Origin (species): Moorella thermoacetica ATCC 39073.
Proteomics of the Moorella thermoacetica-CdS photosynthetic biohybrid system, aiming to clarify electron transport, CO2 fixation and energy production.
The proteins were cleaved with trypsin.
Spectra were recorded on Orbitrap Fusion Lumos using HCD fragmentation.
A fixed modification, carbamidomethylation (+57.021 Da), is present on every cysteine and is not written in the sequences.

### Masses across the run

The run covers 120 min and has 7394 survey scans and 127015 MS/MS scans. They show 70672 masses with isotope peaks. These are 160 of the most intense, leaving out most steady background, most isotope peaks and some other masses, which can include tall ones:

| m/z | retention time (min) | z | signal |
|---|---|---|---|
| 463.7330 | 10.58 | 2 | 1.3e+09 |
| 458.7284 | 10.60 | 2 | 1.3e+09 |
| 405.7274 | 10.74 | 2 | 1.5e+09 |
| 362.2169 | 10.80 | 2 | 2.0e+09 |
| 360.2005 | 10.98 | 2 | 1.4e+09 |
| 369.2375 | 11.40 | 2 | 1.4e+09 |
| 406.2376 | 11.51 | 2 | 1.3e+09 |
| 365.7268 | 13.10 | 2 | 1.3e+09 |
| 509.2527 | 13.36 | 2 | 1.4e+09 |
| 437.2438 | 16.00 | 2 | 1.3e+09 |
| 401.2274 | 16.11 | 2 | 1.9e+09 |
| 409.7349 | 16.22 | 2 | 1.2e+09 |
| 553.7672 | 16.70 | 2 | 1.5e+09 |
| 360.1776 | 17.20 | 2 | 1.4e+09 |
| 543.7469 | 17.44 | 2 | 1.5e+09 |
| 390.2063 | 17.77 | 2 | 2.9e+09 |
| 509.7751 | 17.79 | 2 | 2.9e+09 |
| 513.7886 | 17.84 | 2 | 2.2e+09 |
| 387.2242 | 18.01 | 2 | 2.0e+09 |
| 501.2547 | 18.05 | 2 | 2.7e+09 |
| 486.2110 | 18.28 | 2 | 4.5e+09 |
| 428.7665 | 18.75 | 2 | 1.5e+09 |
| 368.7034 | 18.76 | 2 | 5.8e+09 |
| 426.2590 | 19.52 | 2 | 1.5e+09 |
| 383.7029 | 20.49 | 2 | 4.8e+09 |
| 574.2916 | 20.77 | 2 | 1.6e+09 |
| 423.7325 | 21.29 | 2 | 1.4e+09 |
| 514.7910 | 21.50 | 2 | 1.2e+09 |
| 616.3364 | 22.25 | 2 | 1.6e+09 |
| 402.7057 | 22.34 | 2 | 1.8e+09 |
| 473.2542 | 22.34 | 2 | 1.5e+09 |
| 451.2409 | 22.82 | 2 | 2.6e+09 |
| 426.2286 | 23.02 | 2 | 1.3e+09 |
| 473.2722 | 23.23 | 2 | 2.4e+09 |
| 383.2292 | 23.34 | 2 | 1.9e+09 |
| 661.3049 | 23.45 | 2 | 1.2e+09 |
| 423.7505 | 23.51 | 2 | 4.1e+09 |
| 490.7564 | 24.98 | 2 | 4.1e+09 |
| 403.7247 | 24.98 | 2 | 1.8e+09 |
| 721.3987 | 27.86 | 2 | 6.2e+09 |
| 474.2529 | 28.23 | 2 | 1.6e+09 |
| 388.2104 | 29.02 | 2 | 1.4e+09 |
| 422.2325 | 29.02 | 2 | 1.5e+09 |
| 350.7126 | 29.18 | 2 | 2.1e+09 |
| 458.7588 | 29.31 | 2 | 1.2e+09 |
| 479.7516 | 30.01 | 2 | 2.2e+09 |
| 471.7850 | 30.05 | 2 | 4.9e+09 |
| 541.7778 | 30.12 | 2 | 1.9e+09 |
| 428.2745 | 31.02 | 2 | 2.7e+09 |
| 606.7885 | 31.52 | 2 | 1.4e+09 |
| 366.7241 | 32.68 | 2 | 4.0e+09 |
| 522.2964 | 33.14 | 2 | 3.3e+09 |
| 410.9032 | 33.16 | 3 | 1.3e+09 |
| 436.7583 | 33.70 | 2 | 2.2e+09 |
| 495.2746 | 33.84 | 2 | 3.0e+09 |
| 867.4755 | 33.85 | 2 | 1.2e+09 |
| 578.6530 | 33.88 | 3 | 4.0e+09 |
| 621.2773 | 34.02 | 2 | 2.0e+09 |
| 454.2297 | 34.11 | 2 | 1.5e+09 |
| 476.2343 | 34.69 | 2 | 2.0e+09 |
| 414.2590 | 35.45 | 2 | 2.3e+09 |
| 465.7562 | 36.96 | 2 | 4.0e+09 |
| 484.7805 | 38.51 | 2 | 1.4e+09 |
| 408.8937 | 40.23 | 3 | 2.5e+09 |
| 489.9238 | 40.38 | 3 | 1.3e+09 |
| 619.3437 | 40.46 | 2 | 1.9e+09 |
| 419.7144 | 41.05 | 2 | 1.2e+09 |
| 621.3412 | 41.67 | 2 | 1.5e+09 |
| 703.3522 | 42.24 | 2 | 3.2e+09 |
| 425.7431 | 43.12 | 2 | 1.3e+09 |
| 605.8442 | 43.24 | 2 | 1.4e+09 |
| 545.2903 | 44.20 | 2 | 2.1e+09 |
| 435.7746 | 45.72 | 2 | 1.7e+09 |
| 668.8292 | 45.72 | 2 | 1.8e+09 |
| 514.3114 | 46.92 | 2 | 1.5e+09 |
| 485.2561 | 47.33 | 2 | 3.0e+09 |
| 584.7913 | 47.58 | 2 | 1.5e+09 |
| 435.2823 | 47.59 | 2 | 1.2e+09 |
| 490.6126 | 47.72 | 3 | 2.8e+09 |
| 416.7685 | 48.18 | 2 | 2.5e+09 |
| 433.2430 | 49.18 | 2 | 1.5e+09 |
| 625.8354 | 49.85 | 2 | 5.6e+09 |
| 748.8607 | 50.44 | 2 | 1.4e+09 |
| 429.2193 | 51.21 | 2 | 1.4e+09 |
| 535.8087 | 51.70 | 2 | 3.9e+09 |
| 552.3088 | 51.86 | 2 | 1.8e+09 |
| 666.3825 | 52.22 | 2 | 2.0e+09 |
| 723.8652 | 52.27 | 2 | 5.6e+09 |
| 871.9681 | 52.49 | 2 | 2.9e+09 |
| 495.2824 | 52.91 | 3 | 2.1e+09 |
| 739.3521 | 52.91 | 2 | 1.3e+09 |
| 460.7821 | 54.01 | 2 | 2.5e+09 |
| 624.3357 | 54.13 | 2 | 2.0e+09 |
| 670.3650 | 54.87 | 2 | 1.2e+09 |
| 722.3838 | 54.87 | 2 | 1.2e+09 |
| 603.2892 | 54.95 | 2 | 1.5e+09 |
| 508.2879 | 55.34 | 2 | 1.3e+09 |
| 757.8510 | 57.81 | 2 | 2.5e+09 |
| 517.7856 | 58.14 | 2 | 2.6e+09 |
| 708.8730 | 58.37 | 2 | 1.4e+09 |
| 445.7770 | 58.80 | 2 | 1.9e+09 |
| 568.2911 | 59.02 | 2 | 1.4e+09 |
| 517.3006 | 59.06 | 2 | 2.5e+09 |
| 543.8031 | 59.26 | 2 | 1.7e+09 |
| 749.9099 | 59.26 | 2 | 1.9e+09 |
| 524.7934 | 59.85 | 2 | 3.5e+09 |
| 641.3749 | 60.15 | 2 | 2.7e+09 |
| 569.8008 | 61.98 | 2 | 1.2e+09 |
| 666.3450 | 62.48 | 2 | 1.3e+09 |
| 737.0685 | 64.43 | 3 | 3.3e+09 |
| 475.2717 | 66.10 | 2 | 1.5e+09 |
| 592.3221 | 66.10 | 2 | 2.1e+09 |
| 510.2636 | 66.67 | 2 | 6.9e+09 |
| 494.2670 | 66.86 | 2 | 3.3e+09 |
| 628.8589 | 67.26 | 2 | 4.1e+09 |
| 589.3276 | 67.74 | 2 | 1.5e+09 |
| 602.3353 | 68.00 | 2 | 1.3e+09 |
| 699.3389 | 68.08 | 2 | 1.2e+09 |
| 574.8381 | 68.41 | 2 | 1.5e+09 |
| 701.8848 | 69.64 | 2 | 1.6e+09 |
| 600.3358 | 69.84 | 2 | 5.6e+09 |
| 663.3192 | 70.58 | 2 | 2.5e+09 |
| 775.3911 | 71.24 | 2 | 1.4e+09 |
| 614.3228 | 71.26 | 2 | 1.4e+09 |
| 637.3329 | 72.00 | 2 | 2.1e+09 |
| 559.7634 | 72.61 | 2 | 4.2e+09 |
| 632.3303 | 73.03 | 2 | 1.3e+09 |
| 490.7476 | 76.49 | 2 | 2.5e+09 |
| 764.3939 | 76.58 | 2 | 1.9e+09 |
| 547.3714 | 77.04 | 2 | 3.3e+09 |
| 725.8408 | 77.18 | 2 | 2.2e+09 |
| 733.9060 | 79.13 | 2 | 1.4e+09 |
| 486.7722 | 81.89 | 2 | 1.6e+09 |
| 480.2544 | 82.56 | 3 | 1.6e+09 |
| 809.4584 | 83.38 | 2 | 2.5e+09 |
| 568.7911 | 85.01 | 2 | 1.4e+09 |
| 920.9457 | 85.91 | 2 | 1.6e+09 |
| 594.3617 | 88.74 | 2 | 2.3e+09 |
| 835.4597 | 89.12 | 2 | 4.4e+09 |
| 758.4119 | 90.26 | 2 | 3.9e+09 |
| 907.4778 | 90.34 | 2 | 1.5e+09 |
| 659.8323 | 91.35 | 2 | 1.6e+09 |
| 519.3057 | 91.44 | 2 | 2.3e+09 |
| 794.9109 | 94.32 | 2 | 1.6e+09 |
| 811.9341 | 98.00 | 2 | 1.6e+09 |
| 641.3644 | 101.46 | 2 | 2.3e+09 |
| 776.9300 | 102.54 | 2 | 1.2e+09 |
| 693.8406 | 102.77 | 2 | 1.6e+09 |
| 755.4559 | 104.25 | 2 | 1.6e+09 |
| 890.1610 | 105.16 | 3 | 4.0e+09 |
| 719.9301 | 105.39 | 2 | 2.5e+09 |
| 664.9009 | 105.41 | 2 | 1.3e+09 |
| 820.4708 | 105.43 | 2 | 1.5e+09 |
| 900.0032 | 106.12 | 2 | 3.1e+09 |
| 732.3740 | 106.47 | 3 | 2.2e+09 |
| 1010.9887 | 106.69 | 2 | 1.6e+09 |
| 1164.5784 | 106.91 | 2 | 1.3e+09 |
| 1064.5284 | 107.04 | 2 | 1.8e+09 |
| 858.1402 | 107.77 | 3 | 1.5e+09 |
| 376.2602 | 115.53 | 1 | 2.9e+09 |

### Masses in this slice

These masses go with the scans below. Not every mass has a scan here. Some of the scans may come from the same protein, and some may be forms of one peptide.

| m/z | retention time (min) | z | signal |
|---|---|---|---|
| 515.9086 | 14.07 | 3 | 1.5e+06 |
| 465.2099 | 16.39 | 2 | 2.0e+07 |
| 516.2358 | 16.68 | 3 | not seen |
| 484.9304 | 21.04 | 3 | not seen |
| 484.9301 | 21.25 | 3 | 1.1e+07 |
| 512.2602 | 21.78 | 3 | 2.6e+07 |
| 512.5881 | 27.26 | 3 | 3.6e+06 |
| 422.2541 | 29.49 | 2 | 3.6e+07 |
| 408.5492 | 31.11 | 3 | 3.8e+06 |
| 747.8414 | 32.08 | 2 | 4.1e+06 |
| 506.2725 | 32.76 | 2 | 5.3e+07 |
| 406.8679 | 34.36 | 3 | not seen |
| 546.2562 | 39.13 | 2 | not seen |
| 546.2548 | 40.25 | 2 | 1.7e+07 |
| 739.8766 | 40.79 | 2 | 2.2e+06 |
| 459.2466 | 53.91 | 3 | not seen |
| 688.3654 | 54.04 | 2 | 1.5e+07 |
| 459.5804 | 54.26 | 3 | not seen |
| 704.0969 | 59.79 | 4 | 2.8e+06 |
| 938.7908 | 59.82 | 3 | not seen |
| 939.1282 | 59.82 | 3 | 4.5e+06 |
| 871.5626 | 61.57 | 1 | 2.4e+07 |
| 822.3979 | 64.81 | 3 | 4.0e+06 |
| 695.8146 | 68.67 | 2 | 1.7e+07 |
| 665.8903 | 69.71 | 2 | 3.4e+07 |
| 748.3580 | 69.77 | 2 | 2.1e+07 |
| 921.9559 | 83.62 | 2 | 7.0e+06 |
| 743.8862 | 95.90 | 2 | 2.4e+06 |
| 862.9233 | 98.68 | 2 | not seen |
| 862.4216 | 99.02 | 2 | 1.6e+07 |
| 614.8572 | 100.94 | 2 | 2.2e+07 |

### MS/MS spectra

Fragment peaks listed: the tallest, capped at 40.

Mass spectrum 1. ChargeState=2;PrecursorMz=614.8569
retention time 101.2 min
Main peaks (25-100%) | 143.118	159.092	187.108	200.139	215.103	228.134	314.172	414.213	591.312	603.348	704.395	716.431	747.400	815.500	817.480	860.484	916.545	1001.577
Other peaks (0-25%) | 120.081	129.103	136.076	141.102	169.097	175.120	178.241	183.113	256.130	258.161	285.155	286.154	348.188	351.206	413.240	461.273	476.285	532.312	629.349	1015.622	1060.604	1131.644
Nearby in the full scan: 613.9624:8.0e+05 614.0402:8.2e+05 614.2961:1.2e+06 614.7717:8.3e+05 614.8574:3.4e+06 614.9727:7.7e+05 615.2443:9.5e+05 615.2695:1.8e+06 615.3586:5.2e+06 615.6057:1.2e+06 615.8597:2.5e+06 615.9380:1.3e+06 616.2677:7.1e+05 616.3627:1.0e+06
Rank 1: NLWVLAALNSK, 99%
Peaks accounted for: 348.188 y3 | 461.273 y4 | 532.312 y5 | 603.348 y6 | 716.431 y7 | 815.500 y8 | 1001.577 y9 | 228.134 b2 | 414.213 b3 | 129.103 y1-H2O | 200.139 a2 | 258.161 internal-WV-CO | 286.154 internal-WV | 159.092 imm. W
Probably mixed in: DVVVLLDSITR (2+), giving 175.120 y1 | 215.103 b2 | 314.172 b3 | 413.240 b4 | 476.285 y4 | 591.312 y5 | 704.395 y6 | 817.480 y7 | 916.545 y8 | 1015.622 y9

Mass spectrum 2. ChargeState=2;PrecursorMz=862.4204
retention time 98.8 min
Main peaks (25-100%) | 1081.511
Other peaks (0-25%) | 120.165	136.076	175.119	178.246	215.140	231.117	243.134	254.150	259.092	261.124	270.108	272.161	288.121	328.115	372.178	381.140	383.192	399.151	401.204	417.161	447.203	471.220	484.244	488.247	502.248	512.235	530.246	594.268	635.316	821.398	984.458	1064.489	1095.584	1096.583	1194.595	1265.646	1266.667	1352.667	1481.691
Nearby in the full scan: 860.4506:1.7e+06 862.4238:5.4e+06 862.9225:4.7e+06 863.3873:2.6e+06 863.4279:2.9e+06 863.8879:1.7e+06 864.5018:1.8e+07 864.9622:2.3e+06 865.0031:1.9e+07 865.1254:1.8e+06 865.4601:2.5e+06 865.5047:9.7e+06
Rank 1: IEESAIPYWFPTDR, 99%
Peaks accounted for: 175.119 y1 | 488.247 y4 | 635.316 y5 | 821.398 y6 | 984.458 y7 | 1081.511 y8 | 1194.595 y9 | 1352.667 y11 | 243.134 b2 | 372.178 b3 | 530.246 b5 | 471.220 y4-NH3 | 1064.489 y8-NH3 | 512.235 b5-H2O | 215.140 a2 | 502.248 a5 | 254.150 internal-SAI-H2O | 259.092 internal-EE | 261.124 internal-PY | 270.108 internal-ESA-H2O | 272.161 internal-SAI | 288.121 internal-ESA | 401.204 internal-ESAI | 417.161 internal-EESA | 447.203 internal-PYW | 594.268 internal-PYWF | 136.076 imm. Y

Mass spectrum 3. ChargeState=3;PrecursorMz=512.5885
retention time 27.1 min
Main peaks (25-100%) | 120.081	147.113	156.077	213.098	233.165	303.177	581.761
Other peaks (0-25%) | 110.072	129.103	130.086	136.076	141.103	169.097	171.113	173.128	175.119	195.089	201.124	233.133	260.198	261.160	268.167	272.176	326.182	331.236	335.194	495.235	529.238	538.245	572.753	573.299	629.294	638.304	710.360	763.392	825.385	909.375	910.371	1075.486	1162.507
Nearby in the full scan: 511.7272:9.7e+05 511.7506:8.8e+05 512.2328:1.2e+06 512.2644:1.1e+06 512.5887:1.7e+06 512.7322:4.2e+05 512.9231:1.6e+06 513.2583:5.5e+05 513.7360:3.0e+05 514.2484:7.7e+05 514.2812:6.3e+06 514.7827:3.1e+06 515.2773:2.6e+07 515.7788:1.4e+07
Rank 1: FLISSYN[Deamidated]HTHSTK, 99%
Peaks accounted for: 147.113 y1 | 335.194 y3 | 573.299 y5 | 710.360 y6 | 825.385 y7 | 1075.486 y9 | 538.245 y9 2+ | 1162.507 y10 | 581.761 y10 2+ | 638.304 y11 2+ | 261.160 b2 | 129.103 y1-H2O | 130.086 y1-NH3 | 529.238 y9-H2O 2+ | 572.753 y10-H2O 2+ | 629.294 y11-H2O 2+ | 233.165 a2 | 173.128 internal-IS-CO | 201.124 internal-IS | 110.072 imm. H | 120.081 imm. F | 136.076 imm. Y

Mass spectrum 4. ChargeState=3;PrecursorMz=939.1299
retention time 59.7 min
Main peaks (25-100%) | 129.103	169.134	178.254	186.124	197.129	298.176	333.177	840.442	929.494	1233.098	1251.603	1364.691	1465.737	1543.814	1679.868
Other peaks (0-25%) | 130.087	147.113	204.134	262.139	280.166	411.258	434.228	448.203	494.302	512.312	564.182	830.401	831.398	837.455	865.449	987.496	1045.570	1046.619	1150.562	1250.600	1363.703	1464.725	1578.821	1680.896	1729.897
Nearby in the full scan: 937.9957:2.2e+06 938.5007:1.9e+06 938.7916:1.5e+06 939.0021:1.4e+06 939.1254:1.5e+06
Rank 1: YGKPYDEATDTYQRPPLVADVTEGK with an M+2 precursor, 90%
Peaks accounted for: 147.113 y1 | 204.134 y2 | 333.177 y3 | 434.228 y4 | 837.455 y15 2+ | 1233.098 y22 2+ | 129.103 y1-H2O | 130.087 y1-NH3 | 186.124 y2-H2O

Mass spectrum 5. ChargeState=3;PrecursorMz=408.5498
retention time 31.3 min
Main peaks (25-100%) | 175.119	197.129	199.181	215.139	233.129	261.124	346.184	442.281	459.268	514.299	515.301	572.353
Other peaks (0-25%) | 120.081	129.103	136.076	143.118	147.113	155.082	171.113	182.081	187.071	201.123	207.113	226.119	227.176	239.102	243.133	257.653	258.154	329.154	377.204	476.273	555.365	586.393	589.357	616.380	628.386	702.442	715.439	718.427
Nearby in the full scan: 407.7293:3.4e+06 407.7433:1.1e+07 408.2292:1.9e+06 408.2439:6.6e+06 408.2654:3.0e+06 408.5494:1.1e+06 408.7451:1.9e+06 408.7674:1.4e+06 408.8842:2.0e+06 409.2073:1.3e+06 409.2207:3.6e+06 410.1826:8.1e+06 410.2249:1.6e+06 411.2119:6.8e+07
Rank 1: LGITHVHHFY, 30%
Peaks accounted for: 182.081 y1 | 329.154 y2 | 171.113 b2 | 143.118 a2 | 120.081 imm. F | 136.076 imm. Y

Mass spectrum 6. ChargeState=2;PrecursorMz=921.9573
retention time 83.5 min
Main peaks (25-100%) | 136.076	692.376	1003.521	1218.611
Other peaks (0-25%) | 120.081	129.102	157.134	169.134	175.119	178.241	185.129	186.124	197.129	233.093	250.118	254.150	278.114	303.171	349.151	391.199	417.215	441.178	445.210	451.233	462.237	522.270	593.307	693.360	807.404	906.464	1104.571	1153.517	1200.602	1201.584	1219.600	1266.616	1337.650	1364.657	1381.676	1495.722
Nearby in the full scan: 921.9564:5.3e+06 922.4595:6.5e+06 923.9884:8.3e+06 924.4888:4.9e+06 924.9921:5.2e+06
Rank 1: IAYNYNTPVDVAAFER, 99%
Peaks accounted for: 175.119 y1 | 451.233 y3 | 522.270 y4 | 593.307 y5 | 692.376 y6 | 807.404 y7 | 906.464 y8 | 1003.521 y9 | 1104.571 y10 | 1218.611 y11 | 1381.676 y12 | 1495.722 y13 | 185.129 b2 | 462.237 b4 | 1200.602 y11-H2O | 1201.584 y11-NH3 | 1364.657 y12-NH3 | 445.210 b4-NH3 | 157.134 a2 | 169.134 internal-PV-CO | 197.129 internal-PV | 250.118 internal-YN-CO | 278.114 internal-YN | 349.151 internal-AYN | 441.178 internal-YNY | 120.081 imm. F | 136.076 imm. Y

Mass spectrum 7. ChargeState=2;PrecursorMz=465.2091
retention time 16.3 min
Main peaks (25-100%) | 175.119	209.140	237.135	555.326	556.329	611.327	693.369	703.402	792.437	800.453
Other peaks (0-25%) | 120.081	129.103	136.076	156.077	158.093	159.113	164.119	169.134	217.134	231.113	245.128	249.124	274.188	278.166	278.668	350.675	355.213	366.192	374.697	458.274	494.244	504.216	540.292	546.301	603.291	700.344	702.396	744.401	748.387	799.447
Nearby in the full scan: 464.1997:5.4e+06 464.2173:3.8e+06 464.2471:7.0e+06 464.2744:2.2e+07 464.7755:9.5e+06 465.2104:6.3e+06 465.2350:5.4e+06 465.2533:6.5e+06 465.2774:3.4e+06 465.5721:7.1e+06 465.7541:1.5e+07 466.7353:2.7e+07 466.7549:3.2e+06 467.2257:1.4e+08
Rank 1: NDPVYNAH, 80%
Peaks accounted for: 156.077 y1 | 504.216 y4 | 603.291 y5 | 700.344 y6 | 350.675 y6 2+ | 136.076 imm. Y

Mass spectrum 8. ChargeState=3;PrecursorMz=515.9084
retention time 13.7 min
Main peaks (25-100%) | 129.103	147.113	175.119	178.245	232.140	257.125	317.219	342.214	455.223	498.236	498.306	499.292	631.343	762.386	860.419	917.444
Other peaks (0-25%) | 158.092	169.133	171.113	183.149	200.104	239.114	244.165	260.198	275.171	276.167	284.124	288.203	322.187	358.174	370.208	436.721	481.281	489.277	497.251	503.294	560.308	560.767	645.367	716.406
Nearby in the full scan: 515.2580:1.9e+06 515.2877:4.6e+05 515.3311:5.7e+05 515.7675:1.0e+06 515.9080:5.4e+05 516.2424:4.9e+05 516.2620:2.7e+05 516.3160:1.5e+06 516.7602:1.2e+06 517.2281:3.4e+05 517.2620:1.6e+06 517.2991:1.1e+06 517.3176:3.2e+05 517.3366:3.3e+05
Rank 1: NDPVYNAHSYHTK, 60%
Peaks accounted for: 147.113 y1 | 560.767 y9 2+ | 129.103 y1-H2O

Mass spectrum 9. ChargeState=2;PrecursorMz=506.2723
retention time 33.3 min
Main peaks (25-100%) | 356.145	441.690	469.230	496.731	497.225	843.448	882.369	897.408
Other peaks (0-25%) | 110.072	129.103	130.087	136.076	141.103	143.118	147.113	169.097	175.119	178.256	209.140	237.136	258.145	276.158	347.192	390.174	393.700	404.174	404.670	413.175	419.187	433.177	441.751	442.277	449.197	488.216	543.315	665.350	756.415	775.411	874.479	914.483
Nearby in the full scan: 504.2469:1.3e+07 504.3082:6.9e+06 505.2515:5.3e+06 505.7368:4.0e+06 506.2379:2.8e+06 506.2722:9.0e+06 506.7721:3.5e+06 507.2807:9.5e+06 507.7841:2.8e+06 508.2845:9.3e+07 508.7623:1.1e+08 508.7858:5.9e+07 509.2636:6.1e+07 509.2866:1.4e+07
Rank 1: HVEGFPLGR, 90%
Peaks accounted for: 175.119 y1 | 442.277 y4 | 775.411 y7 | 874.479 y8 | 237.136 b2 | 209.140 a2 | 110.072 imm. H

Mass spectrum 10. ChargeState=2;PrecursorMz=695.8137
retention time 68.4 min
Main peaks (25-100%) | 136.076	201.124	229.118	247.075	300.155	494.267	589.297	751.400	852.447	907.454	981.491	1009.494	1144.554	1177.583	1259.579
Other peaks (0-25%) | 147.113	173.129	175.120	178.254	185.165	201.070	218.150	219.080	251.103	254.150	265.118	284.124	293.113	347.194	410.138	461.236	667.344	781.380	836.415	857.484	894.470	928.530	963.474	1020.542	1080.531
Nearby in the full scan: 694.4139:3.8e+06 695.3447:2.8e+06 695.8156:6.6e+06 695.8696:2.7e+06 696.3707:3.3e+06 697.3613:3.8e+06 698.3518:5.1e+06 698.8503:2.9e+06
Rank 1: MDYETGSLFEAK, 99%
Peaks accounted for: 147.113 y1 | 218.150 y2 | 347.194 y3 | 751.400 y7 | 852.447 y8 | 981.491 y9 | 1144.554 y10 | 1259.579 y11 | 247.075 b2 | 410.138 b3 | 201.124 y2-NH3 | 963.474 y9-H2O | 219.080 a2 | 265.118 internal-YE-CO | 293.113 internal-YE | 136.076 imm. Y
Probably mixed in: VLPADLNYSEIR (2+), giving 175.120 y1 | 667.344 y5 | 781.380 y6 | 894.470 y7 | 1009.494 y8 | 1080.531 y9 | 1177.583 y10

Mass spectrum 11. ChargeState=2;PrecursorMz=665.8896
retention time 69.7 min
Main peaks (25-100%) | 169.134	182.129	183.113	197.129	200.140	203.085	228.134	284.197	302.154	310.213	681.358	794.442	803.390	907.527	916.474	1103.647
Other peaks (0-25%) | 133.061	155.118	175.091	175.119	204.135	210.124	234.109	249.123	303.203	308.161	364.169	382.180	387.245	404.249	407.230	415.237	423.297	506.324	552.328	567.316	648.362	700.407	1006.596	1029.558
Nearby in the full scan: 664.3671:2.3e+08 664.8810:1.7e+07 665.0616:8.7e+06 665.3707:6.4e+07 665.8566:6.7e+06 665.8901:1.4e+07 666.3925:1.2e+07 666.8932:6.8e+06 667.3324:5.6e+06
Rank 1: QVPVLINYTVGK, 99%
Peaks accounted for: 204.135 y2 | 303.203 y3 | 404.249 y4 | 567.316 y5 | 681.358 y6 | 794.442 y7 | 907.527 y8 | 1006.596 y9 | 1103.647 y10 | 552.328 y10 2+ | 228.134 b2 | 210.124 b2-H2O | 308.161 b3-NH3 | 407.230 b4-NH3 | 200.140 a2 | 169.134 internal-VP-CO | 197.129 internal-VP | 310.213 internal-PVL | 423.297 internal-PVLI | 700.407 internal-PVLINY
Probably mixed in: MAVILGEEELAR (2+), giving 175.119 y1 | 203.085 b2 | 302.154 b3 | 415.237 b4 | 803.390 y7 | 916.474 y8 | 1029.558 y9

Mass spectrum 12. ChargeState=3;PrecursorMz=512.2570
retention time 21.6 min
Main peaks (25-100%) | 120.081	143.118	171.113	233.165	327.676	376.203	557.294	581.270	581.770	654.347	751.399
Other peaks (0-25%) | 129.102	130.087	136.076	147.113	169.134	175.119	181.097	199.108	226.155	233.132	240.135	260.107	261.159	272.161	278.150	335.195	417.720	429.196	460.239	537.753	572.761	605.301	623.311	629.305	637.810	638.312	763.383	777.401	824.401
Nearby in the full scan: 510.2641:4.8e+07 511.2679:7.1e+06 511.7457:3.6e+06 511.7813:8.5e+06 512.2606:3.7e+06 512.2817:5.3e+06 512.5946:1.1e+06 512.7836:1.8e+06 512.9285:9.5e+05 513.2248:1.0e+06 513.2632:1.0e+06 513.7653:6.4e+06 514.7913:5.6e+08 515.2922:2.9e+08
Relative to scan 3, the neutral mass is about 0.99 Da lighter. The peaks in common include that scan's b2, y1 and y3. Moved by the same mass, divided by the ion's charge: scan 3's y7 to 824.401, y9 2+ to 537.753, y10 2+ to 581.270, y11 2+ to 637.810.
Rank 1: FLISSYNHTHSTK, 90%
Peaks accounted for: 147.113 y1 | 335.195 y3 | 824.401 y7 | 537.753 y9 2+ | 581.270 y10 2+ | 637.810 y11 2+ | 261.159 b2 | 129.102 y1-H2O | 130.087 y1-NH3 | 278.150 y5-H2O 2+ | 572.761 y10-NH3 2+ | 629.305 y11-NH3 2+ | 233.165 a2 | 120.081 imm. F | 136.076 imm. Y | 581.770 y10 2+ isotope | 638.312 y11 2+ isotope
Probably mixed in: GLTPPPPTDK (2+), giving 171.113 b2 | 272.161 b3 | 460.239 y4 | 557.294 y5 | 654.347 y6 | 751.399 y7

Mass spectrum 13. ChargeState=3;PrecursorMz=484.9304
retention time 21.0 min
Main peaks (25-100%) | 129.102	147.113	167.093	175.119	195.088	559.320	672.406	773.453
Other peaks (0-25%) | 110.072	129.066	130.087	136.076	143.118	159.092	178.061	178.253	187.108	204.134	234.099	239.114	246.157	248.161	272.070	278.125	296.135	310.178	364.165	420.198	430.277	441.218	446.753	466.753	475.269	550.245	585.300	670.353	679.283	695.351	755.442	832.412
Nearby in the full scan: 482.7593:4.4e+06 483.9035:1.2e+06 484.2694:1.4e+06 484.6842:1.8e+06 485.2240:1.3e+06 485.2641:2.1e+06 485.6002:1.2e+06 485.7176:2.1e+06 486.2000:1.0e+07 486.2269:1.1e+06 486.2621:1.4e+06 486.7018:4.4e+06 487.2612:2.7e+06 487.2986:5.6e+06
Rank 1: LGITHVHHFYTK, 99%
Peaks accounted for: 147.113 y1 | 248.161 y2 | 695.351 y5 | 832.412 y6 | 585.300 y9 2+ | 670.353 y11 2+ | 129.102 y1-H2O | 130.087 y1-NH3 | 143.118 a2 | 110.072 imm. H | 136.076 imm. Y

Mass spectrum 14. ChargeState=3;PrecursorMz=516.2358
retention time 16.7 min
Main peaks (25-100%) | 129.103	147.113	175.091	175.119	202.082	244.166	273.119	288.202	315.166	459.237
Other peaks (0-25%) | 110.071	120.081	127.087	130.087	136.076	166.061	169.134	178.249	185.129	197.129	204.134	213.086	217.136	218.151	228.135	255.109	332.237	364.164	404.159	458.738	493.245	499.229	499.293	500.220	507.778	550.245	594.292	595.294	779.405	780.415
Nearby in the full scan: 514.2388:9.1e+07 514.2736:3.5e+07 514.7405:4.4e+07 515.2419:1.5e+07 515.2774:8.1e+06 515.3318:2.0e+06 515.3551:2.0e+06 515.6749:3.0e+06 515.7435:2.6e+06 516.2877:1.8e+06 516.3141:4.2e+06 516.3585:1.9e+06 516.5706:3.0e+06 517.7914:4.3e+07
Rank 1: not identified

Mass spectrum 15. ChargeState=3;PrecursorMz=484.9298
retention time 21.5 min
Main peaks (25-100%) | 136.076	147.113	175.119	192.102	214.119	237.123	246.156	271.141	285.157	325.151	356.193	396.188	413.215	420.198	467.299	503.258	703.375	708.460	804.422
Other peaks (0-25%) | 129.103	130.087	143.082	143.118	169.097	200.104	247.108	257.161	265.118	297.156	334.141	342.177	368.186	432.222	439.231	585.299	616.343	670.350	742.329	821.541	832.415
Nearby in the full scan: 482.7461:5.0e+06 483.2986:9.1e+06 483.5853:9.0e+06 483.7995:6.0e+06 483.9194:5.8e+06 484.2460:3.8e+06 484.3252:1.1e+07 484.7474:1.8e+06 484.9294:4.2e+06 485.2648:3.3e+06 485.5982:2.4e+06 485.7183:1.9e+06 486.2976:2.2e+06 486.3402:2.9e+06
Same precursor as scan 13 and at about the same time. The peaks in common include scan 13's y1, y6, y9 2+ and y11 2+.
Rank 1: LGITHVHHFYTK, 90%
Peaks accounted for: 147.113 y1 | 832.415 y6 | 585.299 y9 2+ | 670.350 y11 2+ | 129.103 y1-H2O | 130.087 y1-NH3 | 271.141 y4-NH3 2+ | 143.118 a2 | 136.076 imm. Y
Probably mixed in: YTSLAADAR (2+), giving 175.119 y1 | 246.156 y2 | 265.118 b2 | 432.222 y4 | 503.258 y5 | 616.343 y6 | 703.375 y7 | 804.422 y8

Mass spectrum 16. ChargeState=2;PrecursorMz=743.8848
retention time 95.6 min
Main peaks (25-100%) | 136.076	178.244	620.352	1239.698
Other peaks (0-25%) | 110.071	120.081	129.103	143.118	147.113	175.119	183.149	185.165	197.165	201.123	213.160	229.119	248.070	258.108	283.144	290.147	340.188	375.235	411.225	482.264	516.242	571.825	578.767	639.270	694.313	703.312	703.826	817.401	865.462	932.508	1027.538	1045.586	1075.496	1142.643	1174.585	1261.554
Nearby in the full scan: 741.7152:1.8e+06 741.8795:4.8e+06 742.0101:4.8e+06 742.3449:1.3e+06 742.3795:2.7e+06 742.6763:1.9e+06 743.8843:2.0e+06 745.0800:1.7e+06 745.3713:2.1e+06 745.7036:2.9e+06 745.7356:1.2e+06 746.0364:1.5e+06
Rank 1: SCPPLSELLDTVR, 99%
Peaks accounted for: 175.119 y1 | 375.235 y3 | 932.508 y8 | 1045.586 y9 | 1142.643 y10 | 571.825 y10 2+ | 1239.698 y11 | 620.352 y11 2+ | 248.070 b2 | 201.123 internal-LS | 229.119 internal-LD

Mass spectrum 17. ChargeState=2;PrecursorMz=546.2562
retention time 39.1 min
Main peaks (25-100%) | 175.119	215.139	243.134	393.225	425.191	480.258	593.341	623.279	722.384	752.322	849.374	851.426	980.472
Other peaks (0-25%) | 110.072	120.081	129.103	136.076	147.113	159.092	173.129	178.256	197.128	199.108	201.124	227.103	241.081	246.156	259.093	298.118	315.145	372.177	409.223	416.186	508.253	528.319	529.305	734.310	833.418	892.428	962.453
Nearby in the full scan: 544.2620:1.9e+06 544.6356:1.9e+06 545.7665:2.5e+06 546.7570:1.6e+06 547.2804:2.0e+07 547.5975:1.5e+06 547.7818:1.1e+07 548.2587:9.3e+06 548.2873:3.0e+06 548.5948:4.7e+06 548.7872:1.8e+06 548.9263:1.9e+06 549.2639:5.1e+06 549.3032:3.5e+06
Rank 1: LEPEDDFAR, 99%
Peaks accounted for: 175.119 y1 | 246.156 y2 | 393.225 y3 | 508.253 y4 | 623.279 y5 | 752.322 y6 | 849.374 y7 | 425.191 y7 2+ | 243.134 b2 | 734.310 y6-H2O | 416.186 y7-H2O 2+ | 215.139 a2 | 199.108 internal-EP-CO | 227.103 internal-EP | 120.081 imm. F

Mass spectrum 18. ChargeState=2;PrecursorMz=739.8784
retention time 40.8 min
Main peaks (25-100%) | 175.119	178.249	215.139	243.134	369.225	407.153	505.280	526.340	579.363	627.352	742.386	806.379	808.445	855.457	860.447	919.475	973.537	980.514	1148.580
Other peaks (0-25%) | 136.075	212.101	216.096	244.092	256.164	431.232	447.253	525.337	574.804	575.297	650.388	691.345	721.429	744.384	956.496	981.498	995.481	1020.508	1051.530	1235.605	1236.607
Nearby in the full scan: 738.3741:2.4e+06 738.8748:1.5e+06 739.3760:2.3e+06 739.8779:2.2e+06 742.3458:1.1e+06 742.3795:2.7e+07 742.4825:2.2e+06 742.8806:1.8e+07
Rank 1: LENTTLDM[Oxidation]LGQAR with an M+1 precursor, 80%
Peaks accounted for: 175.119 y1 | 431.232 y4 | 691.345 y6 | 806.379 y7 | 919.475 y8 | 1020.508 y9 | 1235.605 y11 | 243.134 b2 | 627.352 y6-CH4SO | 742.386 y7-CH4SO | 215.139 a2 | 1236.607 y11 isotope

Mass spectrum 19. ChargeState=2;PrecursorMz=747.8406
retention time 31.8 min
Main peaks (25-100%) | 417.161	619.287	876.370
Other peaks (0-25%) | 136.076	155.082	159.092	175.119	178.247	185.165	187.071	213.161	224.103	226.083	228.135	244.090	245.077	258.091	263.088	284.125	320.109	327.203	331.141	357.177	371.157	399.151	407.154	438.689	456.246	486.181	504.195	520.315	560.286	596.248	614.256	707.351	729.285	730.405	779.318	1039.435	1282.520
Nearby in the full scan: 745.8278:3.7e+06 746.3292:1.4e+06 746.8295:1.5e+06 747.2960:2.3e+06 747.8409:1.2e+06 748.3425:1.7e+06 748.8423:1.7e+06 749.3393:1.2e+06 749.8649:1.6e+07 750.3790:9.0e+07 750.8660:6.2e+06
Rank 1: VLNEYPCPSCGAK, 99%
Peaks accounted for: 619.287 y6 | 779.318 y7 | 876.370 y8 | 438.689 y8 2+ | 1039.435 y9 | 1282.520 y11 | 213.161 b2 | 327.203 b3 | 456.246 b4 | 185.165 a2 | 357.177 internal-LNE | 407.154 internal-NEY | 136.076 imm. Y

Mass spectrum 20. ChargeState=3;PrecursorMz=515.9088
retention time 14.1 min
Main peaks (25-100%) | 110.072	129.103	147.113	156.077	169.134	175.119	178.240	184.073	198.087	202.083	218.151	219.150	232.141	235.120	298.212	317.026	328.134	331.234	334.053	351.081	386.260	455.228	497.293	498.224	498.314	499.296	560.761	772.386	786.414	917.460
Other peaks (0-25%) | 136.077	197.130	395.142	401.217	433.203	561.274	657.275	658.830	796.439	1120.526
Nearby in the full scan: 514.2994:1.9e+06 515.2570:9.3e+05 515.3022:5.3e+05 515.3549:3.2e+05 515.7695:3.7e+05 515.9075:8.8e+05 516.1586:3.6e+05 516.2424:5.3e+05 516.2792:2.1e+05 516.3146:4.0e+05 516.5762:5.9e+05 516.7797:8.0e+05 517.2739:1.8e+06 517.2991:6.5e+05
Rank 1: NDPVYNAHSYHTK, 90%
Peaks accounted for: 147.113 y1 | 772.386 y6 | 1120.526 y9 | 560.761 y9 2+ | 658.830 y11 2+ | 129.103 y1-H2O | 202.083 a2 | 110.072 imm. H | 136.077 imm. Y

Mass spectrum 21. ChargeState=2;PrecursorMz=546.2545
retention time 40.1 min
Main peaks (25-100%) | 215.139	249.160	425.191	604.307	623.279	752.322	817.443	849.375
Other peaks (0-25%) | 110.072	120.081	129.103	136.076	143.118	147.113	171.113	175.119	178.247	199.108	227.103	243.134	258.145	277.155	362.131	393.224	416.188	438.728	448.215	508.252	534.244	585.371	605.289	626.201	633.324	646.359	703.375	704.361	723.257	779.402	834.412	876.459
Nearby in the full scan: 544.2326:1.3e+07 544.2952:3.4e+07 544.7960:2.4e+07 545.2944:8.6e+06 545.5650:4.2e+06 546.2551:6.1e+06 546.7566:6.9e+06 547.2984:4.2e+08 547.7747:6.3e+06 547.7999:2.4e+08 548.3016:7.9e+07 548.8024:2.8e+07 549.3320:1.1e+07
The same precursor as scan 17. Recurring here: that scan's b2, y1, y3, y4, y5, y6, y7 and y7 2+.
Rank 1: LEPEDDFAR, 99%
Peaks accounted for: 175.119 y1 | 393.224 y3 | 508.252 y4 | 623.279 y5 | 752.322 y6 | 849.375 y7 | 425.191 y7 2+ | 243.134 b2 | 416.188 y7-H2O 2+ | 215.139 a2 | 199.108 internal-EP-CO | 227.103 internal-EP | 120.081 imm. F
Probably mixed in: SGLMVGVGESR (2+), giving 258.145 b3 | 448.215 y4 | 604.307 y6 | 703.375 y7 | 834.412 y8

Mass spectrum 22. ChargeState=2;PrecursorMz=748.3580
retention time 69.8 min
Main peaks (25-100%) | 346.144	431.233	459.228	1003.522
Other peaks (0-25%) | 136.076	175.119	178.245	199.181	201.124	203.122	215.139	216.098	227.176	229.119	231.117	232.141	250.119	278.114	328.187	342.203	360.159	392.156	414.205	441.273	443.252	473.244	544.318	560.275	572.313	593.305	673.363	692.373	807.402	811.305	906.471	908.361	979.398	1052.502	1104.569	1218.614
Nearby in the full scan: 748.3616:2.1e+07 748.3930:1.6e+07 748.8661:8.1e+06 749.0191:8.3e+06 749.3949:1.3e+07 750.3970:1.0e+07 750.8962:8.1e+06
Compared with scan 6, this peptide measures about 347.20 Da lighter. Shared peaks include that scan's y1, y5, y6, y7, y8, y9, y10 and y11.
Rank 1: NYNTPVDVAAFER, 90%
Peaks accounted for: 175.119 y1 | 593.305 y5 | 692.373 y6 | 807.402 y7 | 906.471 y8 | 1003.522 y9 | 1104.569 y10 | 1218.614 y11 | 278.114 b2 | 392.156 b3 | 250.119 a2 | 136.076 imm. Y

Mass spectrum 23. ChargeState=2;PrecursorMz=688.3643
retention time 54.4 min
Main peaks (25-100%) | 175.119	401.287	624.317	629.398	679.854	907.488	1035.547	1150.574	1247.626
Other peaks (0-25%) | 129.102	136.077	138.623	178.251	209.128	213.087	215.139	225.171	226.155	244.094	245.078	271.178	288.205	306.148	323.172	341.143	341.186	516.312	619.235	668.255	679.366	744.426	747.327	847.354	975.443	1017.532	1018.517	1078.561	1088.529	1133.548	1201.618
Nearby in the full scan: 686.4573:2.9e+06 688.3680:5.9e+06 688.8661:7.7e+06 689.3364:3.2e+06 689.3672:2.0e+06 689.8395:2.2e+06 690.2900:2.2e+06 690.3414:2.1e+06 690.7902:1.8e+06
Rank 1: KPDQYDLDLIR, 99%
Peaks accounted for: 175.119 y1 | 288.205 y2 | 401.287 y3 | 516.312 y4 | 629.398 y5 | 744.426 y6 | 907.488 y7 | 1035.547 y8 | 1150.574 y9 | 1247.626 y10 | 624.317 y10 2+ | 226.155 b2 | 341.186 b3 | 747.327 b6 | 975.443 b8 | 1088.529 b9 | 1201.618 b10 | 271.178 y2-NH3 | 1017.532 y8-H2O | 1018.517 y8-NH3 | 1133.548 y9-NH3 | 209.128 b2-NH3 | 323.172 b3-H2O | 679.366 p-H2O 2+ | 679.854 p-NH3 2+ | 213.087 internal-PD | 244.094 internal-DQ | 619.235 internal-PDQYD | 136.077 imm. Y

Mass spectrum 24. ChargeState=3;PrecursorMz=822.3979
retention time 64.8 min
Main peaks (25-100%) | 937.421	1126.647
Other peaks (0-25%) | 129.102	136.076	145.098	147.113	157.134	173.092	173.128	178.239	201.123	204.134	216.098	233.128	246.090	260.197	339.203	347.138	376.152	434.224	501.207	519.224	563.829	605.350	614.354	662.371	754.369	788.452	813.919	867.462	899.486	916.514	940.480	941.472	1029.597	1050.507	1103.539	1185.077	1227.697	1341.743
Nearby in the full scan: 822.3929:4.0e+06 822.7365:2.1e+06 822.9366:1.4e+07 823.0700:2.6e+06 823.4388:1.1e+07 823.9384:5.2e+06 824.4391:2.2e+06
Rank 1: PYDEATDTYQRPPLVADVTEGK, 60%
Peaks accounted for: 147.113 y1 | 204.134 y2 | 434.224 y4 | 376.152 b3 | 129.102 y1-H2O | 233.128 a2 | 136.076 imm. Y

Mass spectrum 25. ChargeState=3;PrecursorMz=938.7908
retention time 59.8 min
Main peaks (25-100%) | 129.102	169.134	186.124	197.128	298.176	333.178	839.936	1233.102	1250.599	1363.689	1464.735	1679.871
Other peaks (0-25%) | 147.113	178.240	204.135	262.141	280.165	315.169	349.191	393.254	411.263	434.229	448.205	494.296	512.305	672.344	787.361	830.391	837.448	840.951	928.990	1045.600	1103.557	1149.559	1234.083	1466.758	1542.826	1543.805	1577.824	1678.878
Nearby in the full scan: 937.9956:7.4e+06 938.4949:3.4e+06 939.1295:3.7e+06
Rank 1: YGKPYDEATDTYQRPPLVADVTEGK with an M+1 precursor, 90%
Peaks accounted for: 147.113 y1 | 204.135 y2 | 333.178 y3 | 434.229 y4 | 837.448 y15 2+ | 1233.102 y22 2+ | 349.191 b3 | 129.102 y1-H2O | 186.124 y2-H2O | 315.169 y3-H2O

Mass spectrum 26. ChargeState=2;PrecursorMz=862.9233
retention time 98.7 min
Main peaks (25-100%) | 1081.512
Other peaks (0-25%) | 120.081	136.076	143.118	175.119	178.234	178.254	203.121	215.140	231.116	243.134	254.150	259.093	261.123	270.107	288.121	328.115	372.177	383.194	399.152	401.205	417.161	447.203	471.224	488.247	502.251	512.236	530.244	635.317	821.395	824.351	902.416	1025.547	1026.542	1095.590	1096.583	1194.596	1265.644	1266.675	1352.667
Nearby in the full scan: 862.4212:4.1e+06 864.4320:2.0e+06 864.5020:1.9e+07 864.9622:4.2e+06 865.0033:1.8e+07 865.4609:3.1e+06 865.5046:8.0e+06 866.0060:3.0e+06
Rank 1: IEESAIPYWFPTDR with an M+1 precursor, 99%
Peaks accounted for: 175.119 y1 | 488.247 y4 | 635.317 y5 | 821.395 y6 | 1081.512 y8 | 1194.596 y9 | 1265.644 y10 | 1352.667 y11 | 243.134 b2 | 372.177 b3 | 530.244 b5 | 471.224 y4-NH3 | 512.236 b5-H2O | 215.140 a2 | 502.251 a5 | 259.093 internal-EE | 261.123 internal-PY | 270.107 internal-ESA-H2O | 288.121 internal-ESA | 401.205 internal-ESAI | 417.161 internal-EESA | 447.203 internal-PYW | 120.081 imm. F | 136.076 imm. Y

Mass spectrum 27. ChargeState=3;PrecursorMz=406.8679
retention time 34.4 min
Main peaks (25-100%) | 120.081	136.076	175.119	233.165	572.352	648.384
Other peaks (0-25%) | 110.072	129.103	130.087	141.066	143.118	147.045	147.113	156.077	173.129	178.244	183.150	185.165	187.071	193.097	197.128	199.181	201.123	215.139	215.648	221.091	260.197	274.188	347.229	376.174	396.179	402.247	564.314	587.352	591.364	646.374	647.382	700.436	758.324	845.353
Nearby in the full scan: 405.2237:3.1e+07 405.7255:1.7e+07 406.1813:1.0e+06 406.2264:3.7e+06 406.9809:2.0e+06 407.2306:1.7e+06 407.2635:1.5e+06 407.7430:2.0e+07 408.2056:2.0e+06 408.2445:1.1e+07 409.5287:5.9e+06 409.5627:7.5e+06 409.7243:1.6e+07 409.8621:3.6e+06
Rank 1: FLISSYNHTH, 50%
Peaks accounted for: 156.077 y1 | 758.324 y6 | 845.353 y7 | 376.174 y3-H2O | 233.165 a2 | 110.072 imm. H | 120.081 imm. F | 136.076 imm. Y

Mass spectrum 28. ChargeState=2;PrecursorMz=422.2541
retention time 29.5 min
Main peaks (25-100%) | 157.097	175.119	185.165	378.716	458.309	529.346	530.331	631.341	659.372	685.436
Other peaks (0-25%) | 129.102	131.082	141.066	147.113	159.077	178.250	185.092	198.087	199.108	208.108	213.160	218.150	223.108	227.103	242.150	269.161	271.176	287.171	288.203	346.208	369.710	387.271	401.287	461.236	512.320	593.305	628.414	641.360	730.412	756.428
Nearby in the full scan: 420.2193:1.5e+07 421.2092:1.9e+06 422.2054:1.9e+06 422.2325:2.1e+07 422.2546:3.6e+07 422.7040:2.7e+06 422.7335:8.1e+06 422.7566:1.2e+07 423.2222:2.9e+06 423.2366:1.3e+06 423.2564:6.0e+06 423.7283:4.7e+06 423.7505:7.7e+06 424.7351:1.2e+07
Rank 1: GTGVAAVLR, 90%
Peaks accounted for: 175.119 y1 | 288.203 y2 | 387.271 y3 | 458.309 y4 | 529.346 y5 | 628.414 y6 | 685.436 y7 | 159.077 b2 | 271.176 y2-NH3 | 512.320 y5-NH3 | 141.066 b2-H2O | 198.087 b3-H2O | 131.082 a2 | 129.102 internal-GV-CO | 157.097 internal-GV | 242.150 internal-VAA
Probably mixed in: LVGLDGAAK (2+), giving 147.113 y1 | 213.160 b2 | 218.150 y2 | 346.208 y4 | 461.236 y5 | 631.341 y7 | 730.412 y8

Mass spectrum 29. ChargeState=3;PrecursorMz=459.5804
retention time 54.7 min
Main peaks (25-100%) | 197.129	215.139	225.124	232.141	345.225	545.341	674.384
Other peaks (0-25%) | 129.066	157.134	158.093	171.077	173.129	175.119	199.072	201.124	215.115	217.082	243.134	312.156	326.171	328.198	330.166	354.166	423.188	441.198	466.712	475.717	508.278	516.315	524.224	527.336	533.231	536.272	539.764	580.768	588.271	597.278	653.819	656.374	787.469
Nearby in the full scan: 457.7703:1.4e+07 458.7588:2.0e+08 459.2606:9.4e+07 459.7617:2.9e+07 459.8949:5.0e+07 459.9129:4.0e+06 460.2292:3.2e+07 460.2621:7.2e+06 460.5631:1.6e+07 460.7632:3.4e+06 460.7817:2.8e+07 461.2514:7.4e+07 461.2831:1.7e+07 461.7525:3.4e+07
Rank 1: not identified

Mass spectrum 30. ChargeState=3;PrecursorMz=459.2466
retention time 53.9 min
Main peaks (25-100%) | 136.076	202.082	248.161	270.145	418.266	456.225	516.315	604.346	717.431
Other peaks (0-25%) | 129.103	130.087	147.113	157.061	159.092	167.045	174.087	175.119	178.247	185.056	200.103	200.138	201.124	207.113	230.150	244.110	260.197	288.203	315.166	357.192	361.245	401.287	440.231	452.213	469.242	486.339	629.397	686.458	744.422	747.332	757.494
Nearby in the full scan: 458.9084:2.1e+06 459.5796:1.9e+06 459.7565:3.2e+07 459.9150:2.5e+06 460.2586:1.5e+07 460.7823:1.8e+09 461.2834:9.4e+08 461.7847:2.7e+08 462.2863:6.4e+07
The same neutral mass as scan 23, in a different charge state and at about the same time. The peaks in common include scan 23's b6, y1, y2, y3, y4, y5 and y6.
Rank 1: KPDQYDLDLIR, 99%
Peaks accounted for: 175.119 y1 | 288.203 y2 | 401.287 y3 | 516.315 y4 | 629.397 y5 | 744.422 y6 | 469.242 b4 | 747.332 b6 | 452.213 b4-NH3 | 136.076 imm. Y
Probably mixed in: SNIWGLTK (2+), giving 147.113 y1 | 202.082 b2 | 248.161 y2 | 315.166 b3 | 361.245 y3 | 418.266 y4 | 604.346 y5 | 717.431 y6

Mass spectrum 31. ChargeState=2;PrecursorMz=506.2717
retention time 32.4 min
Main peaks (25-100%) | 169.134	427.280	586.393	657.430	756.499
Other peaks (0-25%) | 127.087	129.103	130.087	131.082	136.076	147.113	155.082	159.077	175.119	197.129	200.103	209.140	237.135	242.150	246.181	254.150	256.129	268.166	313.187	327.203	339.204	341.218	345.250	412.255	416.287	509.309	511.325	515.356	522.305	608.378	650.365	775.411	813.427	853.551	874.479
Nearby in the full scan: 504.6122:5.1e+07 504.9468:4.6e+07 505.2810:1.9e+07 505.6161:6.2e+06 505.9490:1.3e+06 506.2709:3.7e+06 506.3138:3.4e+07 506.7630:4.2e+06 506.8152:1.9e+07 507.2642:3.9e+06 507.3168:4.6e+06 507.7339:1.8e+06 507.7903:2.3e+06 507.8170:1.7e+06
The same precursor as scan 9. The peaks in common include that scan's b2, y1, y7 and y8.
Rank 1: HVEGFPLGR, 90%
Peaks accounted for: 175.119 y1 | 775.411 y7 | 874.479 y8 | 237.135 b2 | 209.140 a2
Probably mixed in: TGPVAAVAVVK (2+), giving 147.113 y1 | 159.077 b2 | 246.181 y2 | 256.129 b3 | 345.250 y3 | 416.287 y4 | 515.356 y5 | 586.393 y6 | 657.430 y7 | 756.499 y8 | 853.551 y9

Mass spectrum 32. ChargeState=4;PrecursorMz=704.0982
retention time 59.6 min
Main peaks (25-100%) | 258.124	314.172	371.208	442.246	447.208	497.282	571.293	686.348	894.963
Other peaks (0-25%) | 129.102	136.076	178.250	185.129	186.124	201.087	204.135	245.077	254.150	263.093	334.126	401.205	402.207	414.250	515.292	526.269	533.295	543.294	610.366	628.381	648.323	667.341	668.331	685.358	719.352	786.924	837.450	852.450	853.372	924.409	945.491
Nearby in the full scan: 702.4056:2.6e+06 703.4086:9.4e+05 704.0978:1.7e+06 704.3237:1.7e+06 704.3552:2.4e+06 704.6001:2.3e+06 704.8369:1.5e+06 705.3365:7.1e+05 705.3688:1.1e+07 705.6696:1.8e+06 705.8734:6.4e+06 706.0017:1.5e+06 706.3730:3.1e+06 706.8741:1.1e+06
Rank 1: YGKPYDEATDTYQRPPLVADVTEGK, 90%
Peaks accounted for: 204.135 y2 | 533.295 y5 | 648.323 y6 | 719.352 y7 | 786.924 y14 2+ | 837.450 y15 2+ | 894.963 y16 2+ | 945.491 y17 2+ | 853.372 b7 | 924.409 b8 | 129.102 y1-H2O | 186.124 y2-H2O | 515.292 y5-H2O | 401.205 y8-NH3 2+ | 136.076 imm. Y

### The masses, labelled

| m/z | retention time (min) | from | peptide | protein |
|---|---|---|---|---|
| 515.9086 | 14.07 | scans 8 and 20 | NDPVYNAHSYHTK | DNA methylase N-4/N-6 (Q2RKS2) |
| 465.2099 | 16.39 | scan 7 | NDPVYNAH (uncertain) | DNA methylase N-4/N-6 (Q2RKS2), if the peptide is right |
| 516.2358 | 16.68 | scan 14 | unknown | - |
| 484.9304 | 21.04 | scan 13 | LGITHVHHFYTK | DNA methylase N-4/N-6 (Q2RKS2) |
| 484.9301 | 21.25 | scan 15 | LGITHVHHFYTK | DNA methylase N-4/N-6 (Q2RKS2) |
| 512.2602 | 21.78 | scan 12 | FLISSYNHTHSTK | DNA methylase N-4/N-6 (Q2RKS2) |
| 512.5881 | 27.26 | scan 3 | FLISSYN[Deamidated]HTHSTK | DNA methylase N-4/N-6 (Q2RKS2) |
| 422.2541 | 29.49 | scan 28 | GTGVAAVLR | DNA methylase N-4/N-6 (Q2RKS2) |
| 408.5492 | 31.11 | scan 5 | LGITHVHHFY (only a guess) | DNA methylase N-4/N-6 (Q2RKS2), if the peptide is right |
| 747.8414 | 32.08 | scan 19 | VLNEYPCPSCGAK | DNA methylase N-4/N-6 (Q2RKS2) |
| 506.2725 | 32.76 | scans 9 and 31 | HVEGFPLGR | DNA methylase N-4/N-6 (Q2RKS2) |
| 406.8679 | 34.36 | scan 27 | FLISSYNHTH (uncertain) | DNA methylase N-4/N-6 (Q2RKS2), if the peptide is right |
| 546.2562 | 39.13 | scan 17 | LEPEDDFAR | DNA methylase N-4/N-6 (Q2RKS2) |
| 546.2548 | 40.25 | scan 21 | LEPEDDFAR | DNA methylase N-4/N-6 (Q2RKS2) |
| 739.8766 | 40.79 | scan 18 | LENTTLDM[Oxidation]LGQAR with an M+1 precursor (uncertain) | groEL2, if the peptide is right |
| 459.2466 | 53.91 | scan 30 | KPDQYDLDLIR | DNA methylase N-4/N-6 (Q2RKS2) |
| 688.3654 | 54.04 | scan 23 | KPDQYDLDLIR | DNA methylase N-4/N-6 (Q2RKS2) |
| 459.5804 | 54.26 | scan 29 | unknown | - |
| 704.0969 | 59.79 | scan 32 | YGKPYDEATDTYQRPPLVADVTEGK | DNA methylase N-4/N-6 (Q2RKS2) |
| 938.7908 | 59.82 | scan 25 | YGKPYDEATDTYQRPPLVADVTEGK with an M+1 precursor | DNA methylase N-4/N-6 (Q2RKS2) |
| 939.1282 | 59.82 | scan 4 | YGKPYDEATDTYQRPPLVADVTEGK with an M+2 precursor | DNA methylase N-4/N-6 (Q2RKS2) |
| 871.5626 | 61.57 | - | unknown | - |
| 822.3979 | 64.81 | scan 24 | PYDEATDTYQRPPLVADVTEGK (uncertain) | DNA methylase N-4/N-6 (Q2RKS2), if the peptide is right |
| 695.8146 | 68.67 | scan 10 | MDYETGSLFEAK | DNA methylase N-4/N-6 (Q2RKS2) |
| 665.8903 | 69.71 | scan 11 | QVPVLINYTVGK | DNA methylase N-4/N-6 (Q2RKS2) |
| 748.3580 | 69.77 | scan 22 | NYNTPVDVAAFER | DNA methylase N-4/N-6 (Q2RKS2) |
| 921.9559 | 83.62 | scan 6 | IAYNYNTPVDVAAFER | DNA methylase N-4/N-6 (Q2RKS2) |
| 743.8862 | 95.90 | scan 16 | SCPPLSELLDTVR | DNA methylase N-4/N-6 (Q2RKS2) |
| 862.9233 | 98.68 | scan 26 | IEESAIPYWFPTDR with an M+1 precursor | DNA methylase N-4/N-6 (Q2RKS2) |
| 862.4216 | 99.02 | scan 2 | IEESAIPYWFPTDR | DNA methylase N-4/N-6 (Q2RKS2) |
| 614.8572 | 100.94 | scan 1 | NLWVLAALNSK | DNA methylase N-4/N-6 (Q2RKS2) |

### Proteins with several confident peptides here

- Scans 1, 2, 3, 4, 6, 9, 10, 11, 12, 13, 15, 16, 17, 19, 20, 21, 22, 23, 25, 26, 28, 30, 31 and 32: 16 peptides of DNA methylase N-4/N-6 (Moth_0639, Q2RKS2). These scans cover residues 1-12, 17-47, 75-112, 165-180, 242-254, 281-292, 298-308, 310-323, 336-347, 349-359 and 365-386 of its 852 residues. Scans 5, 7, 8, 24 and 27 may belong here too.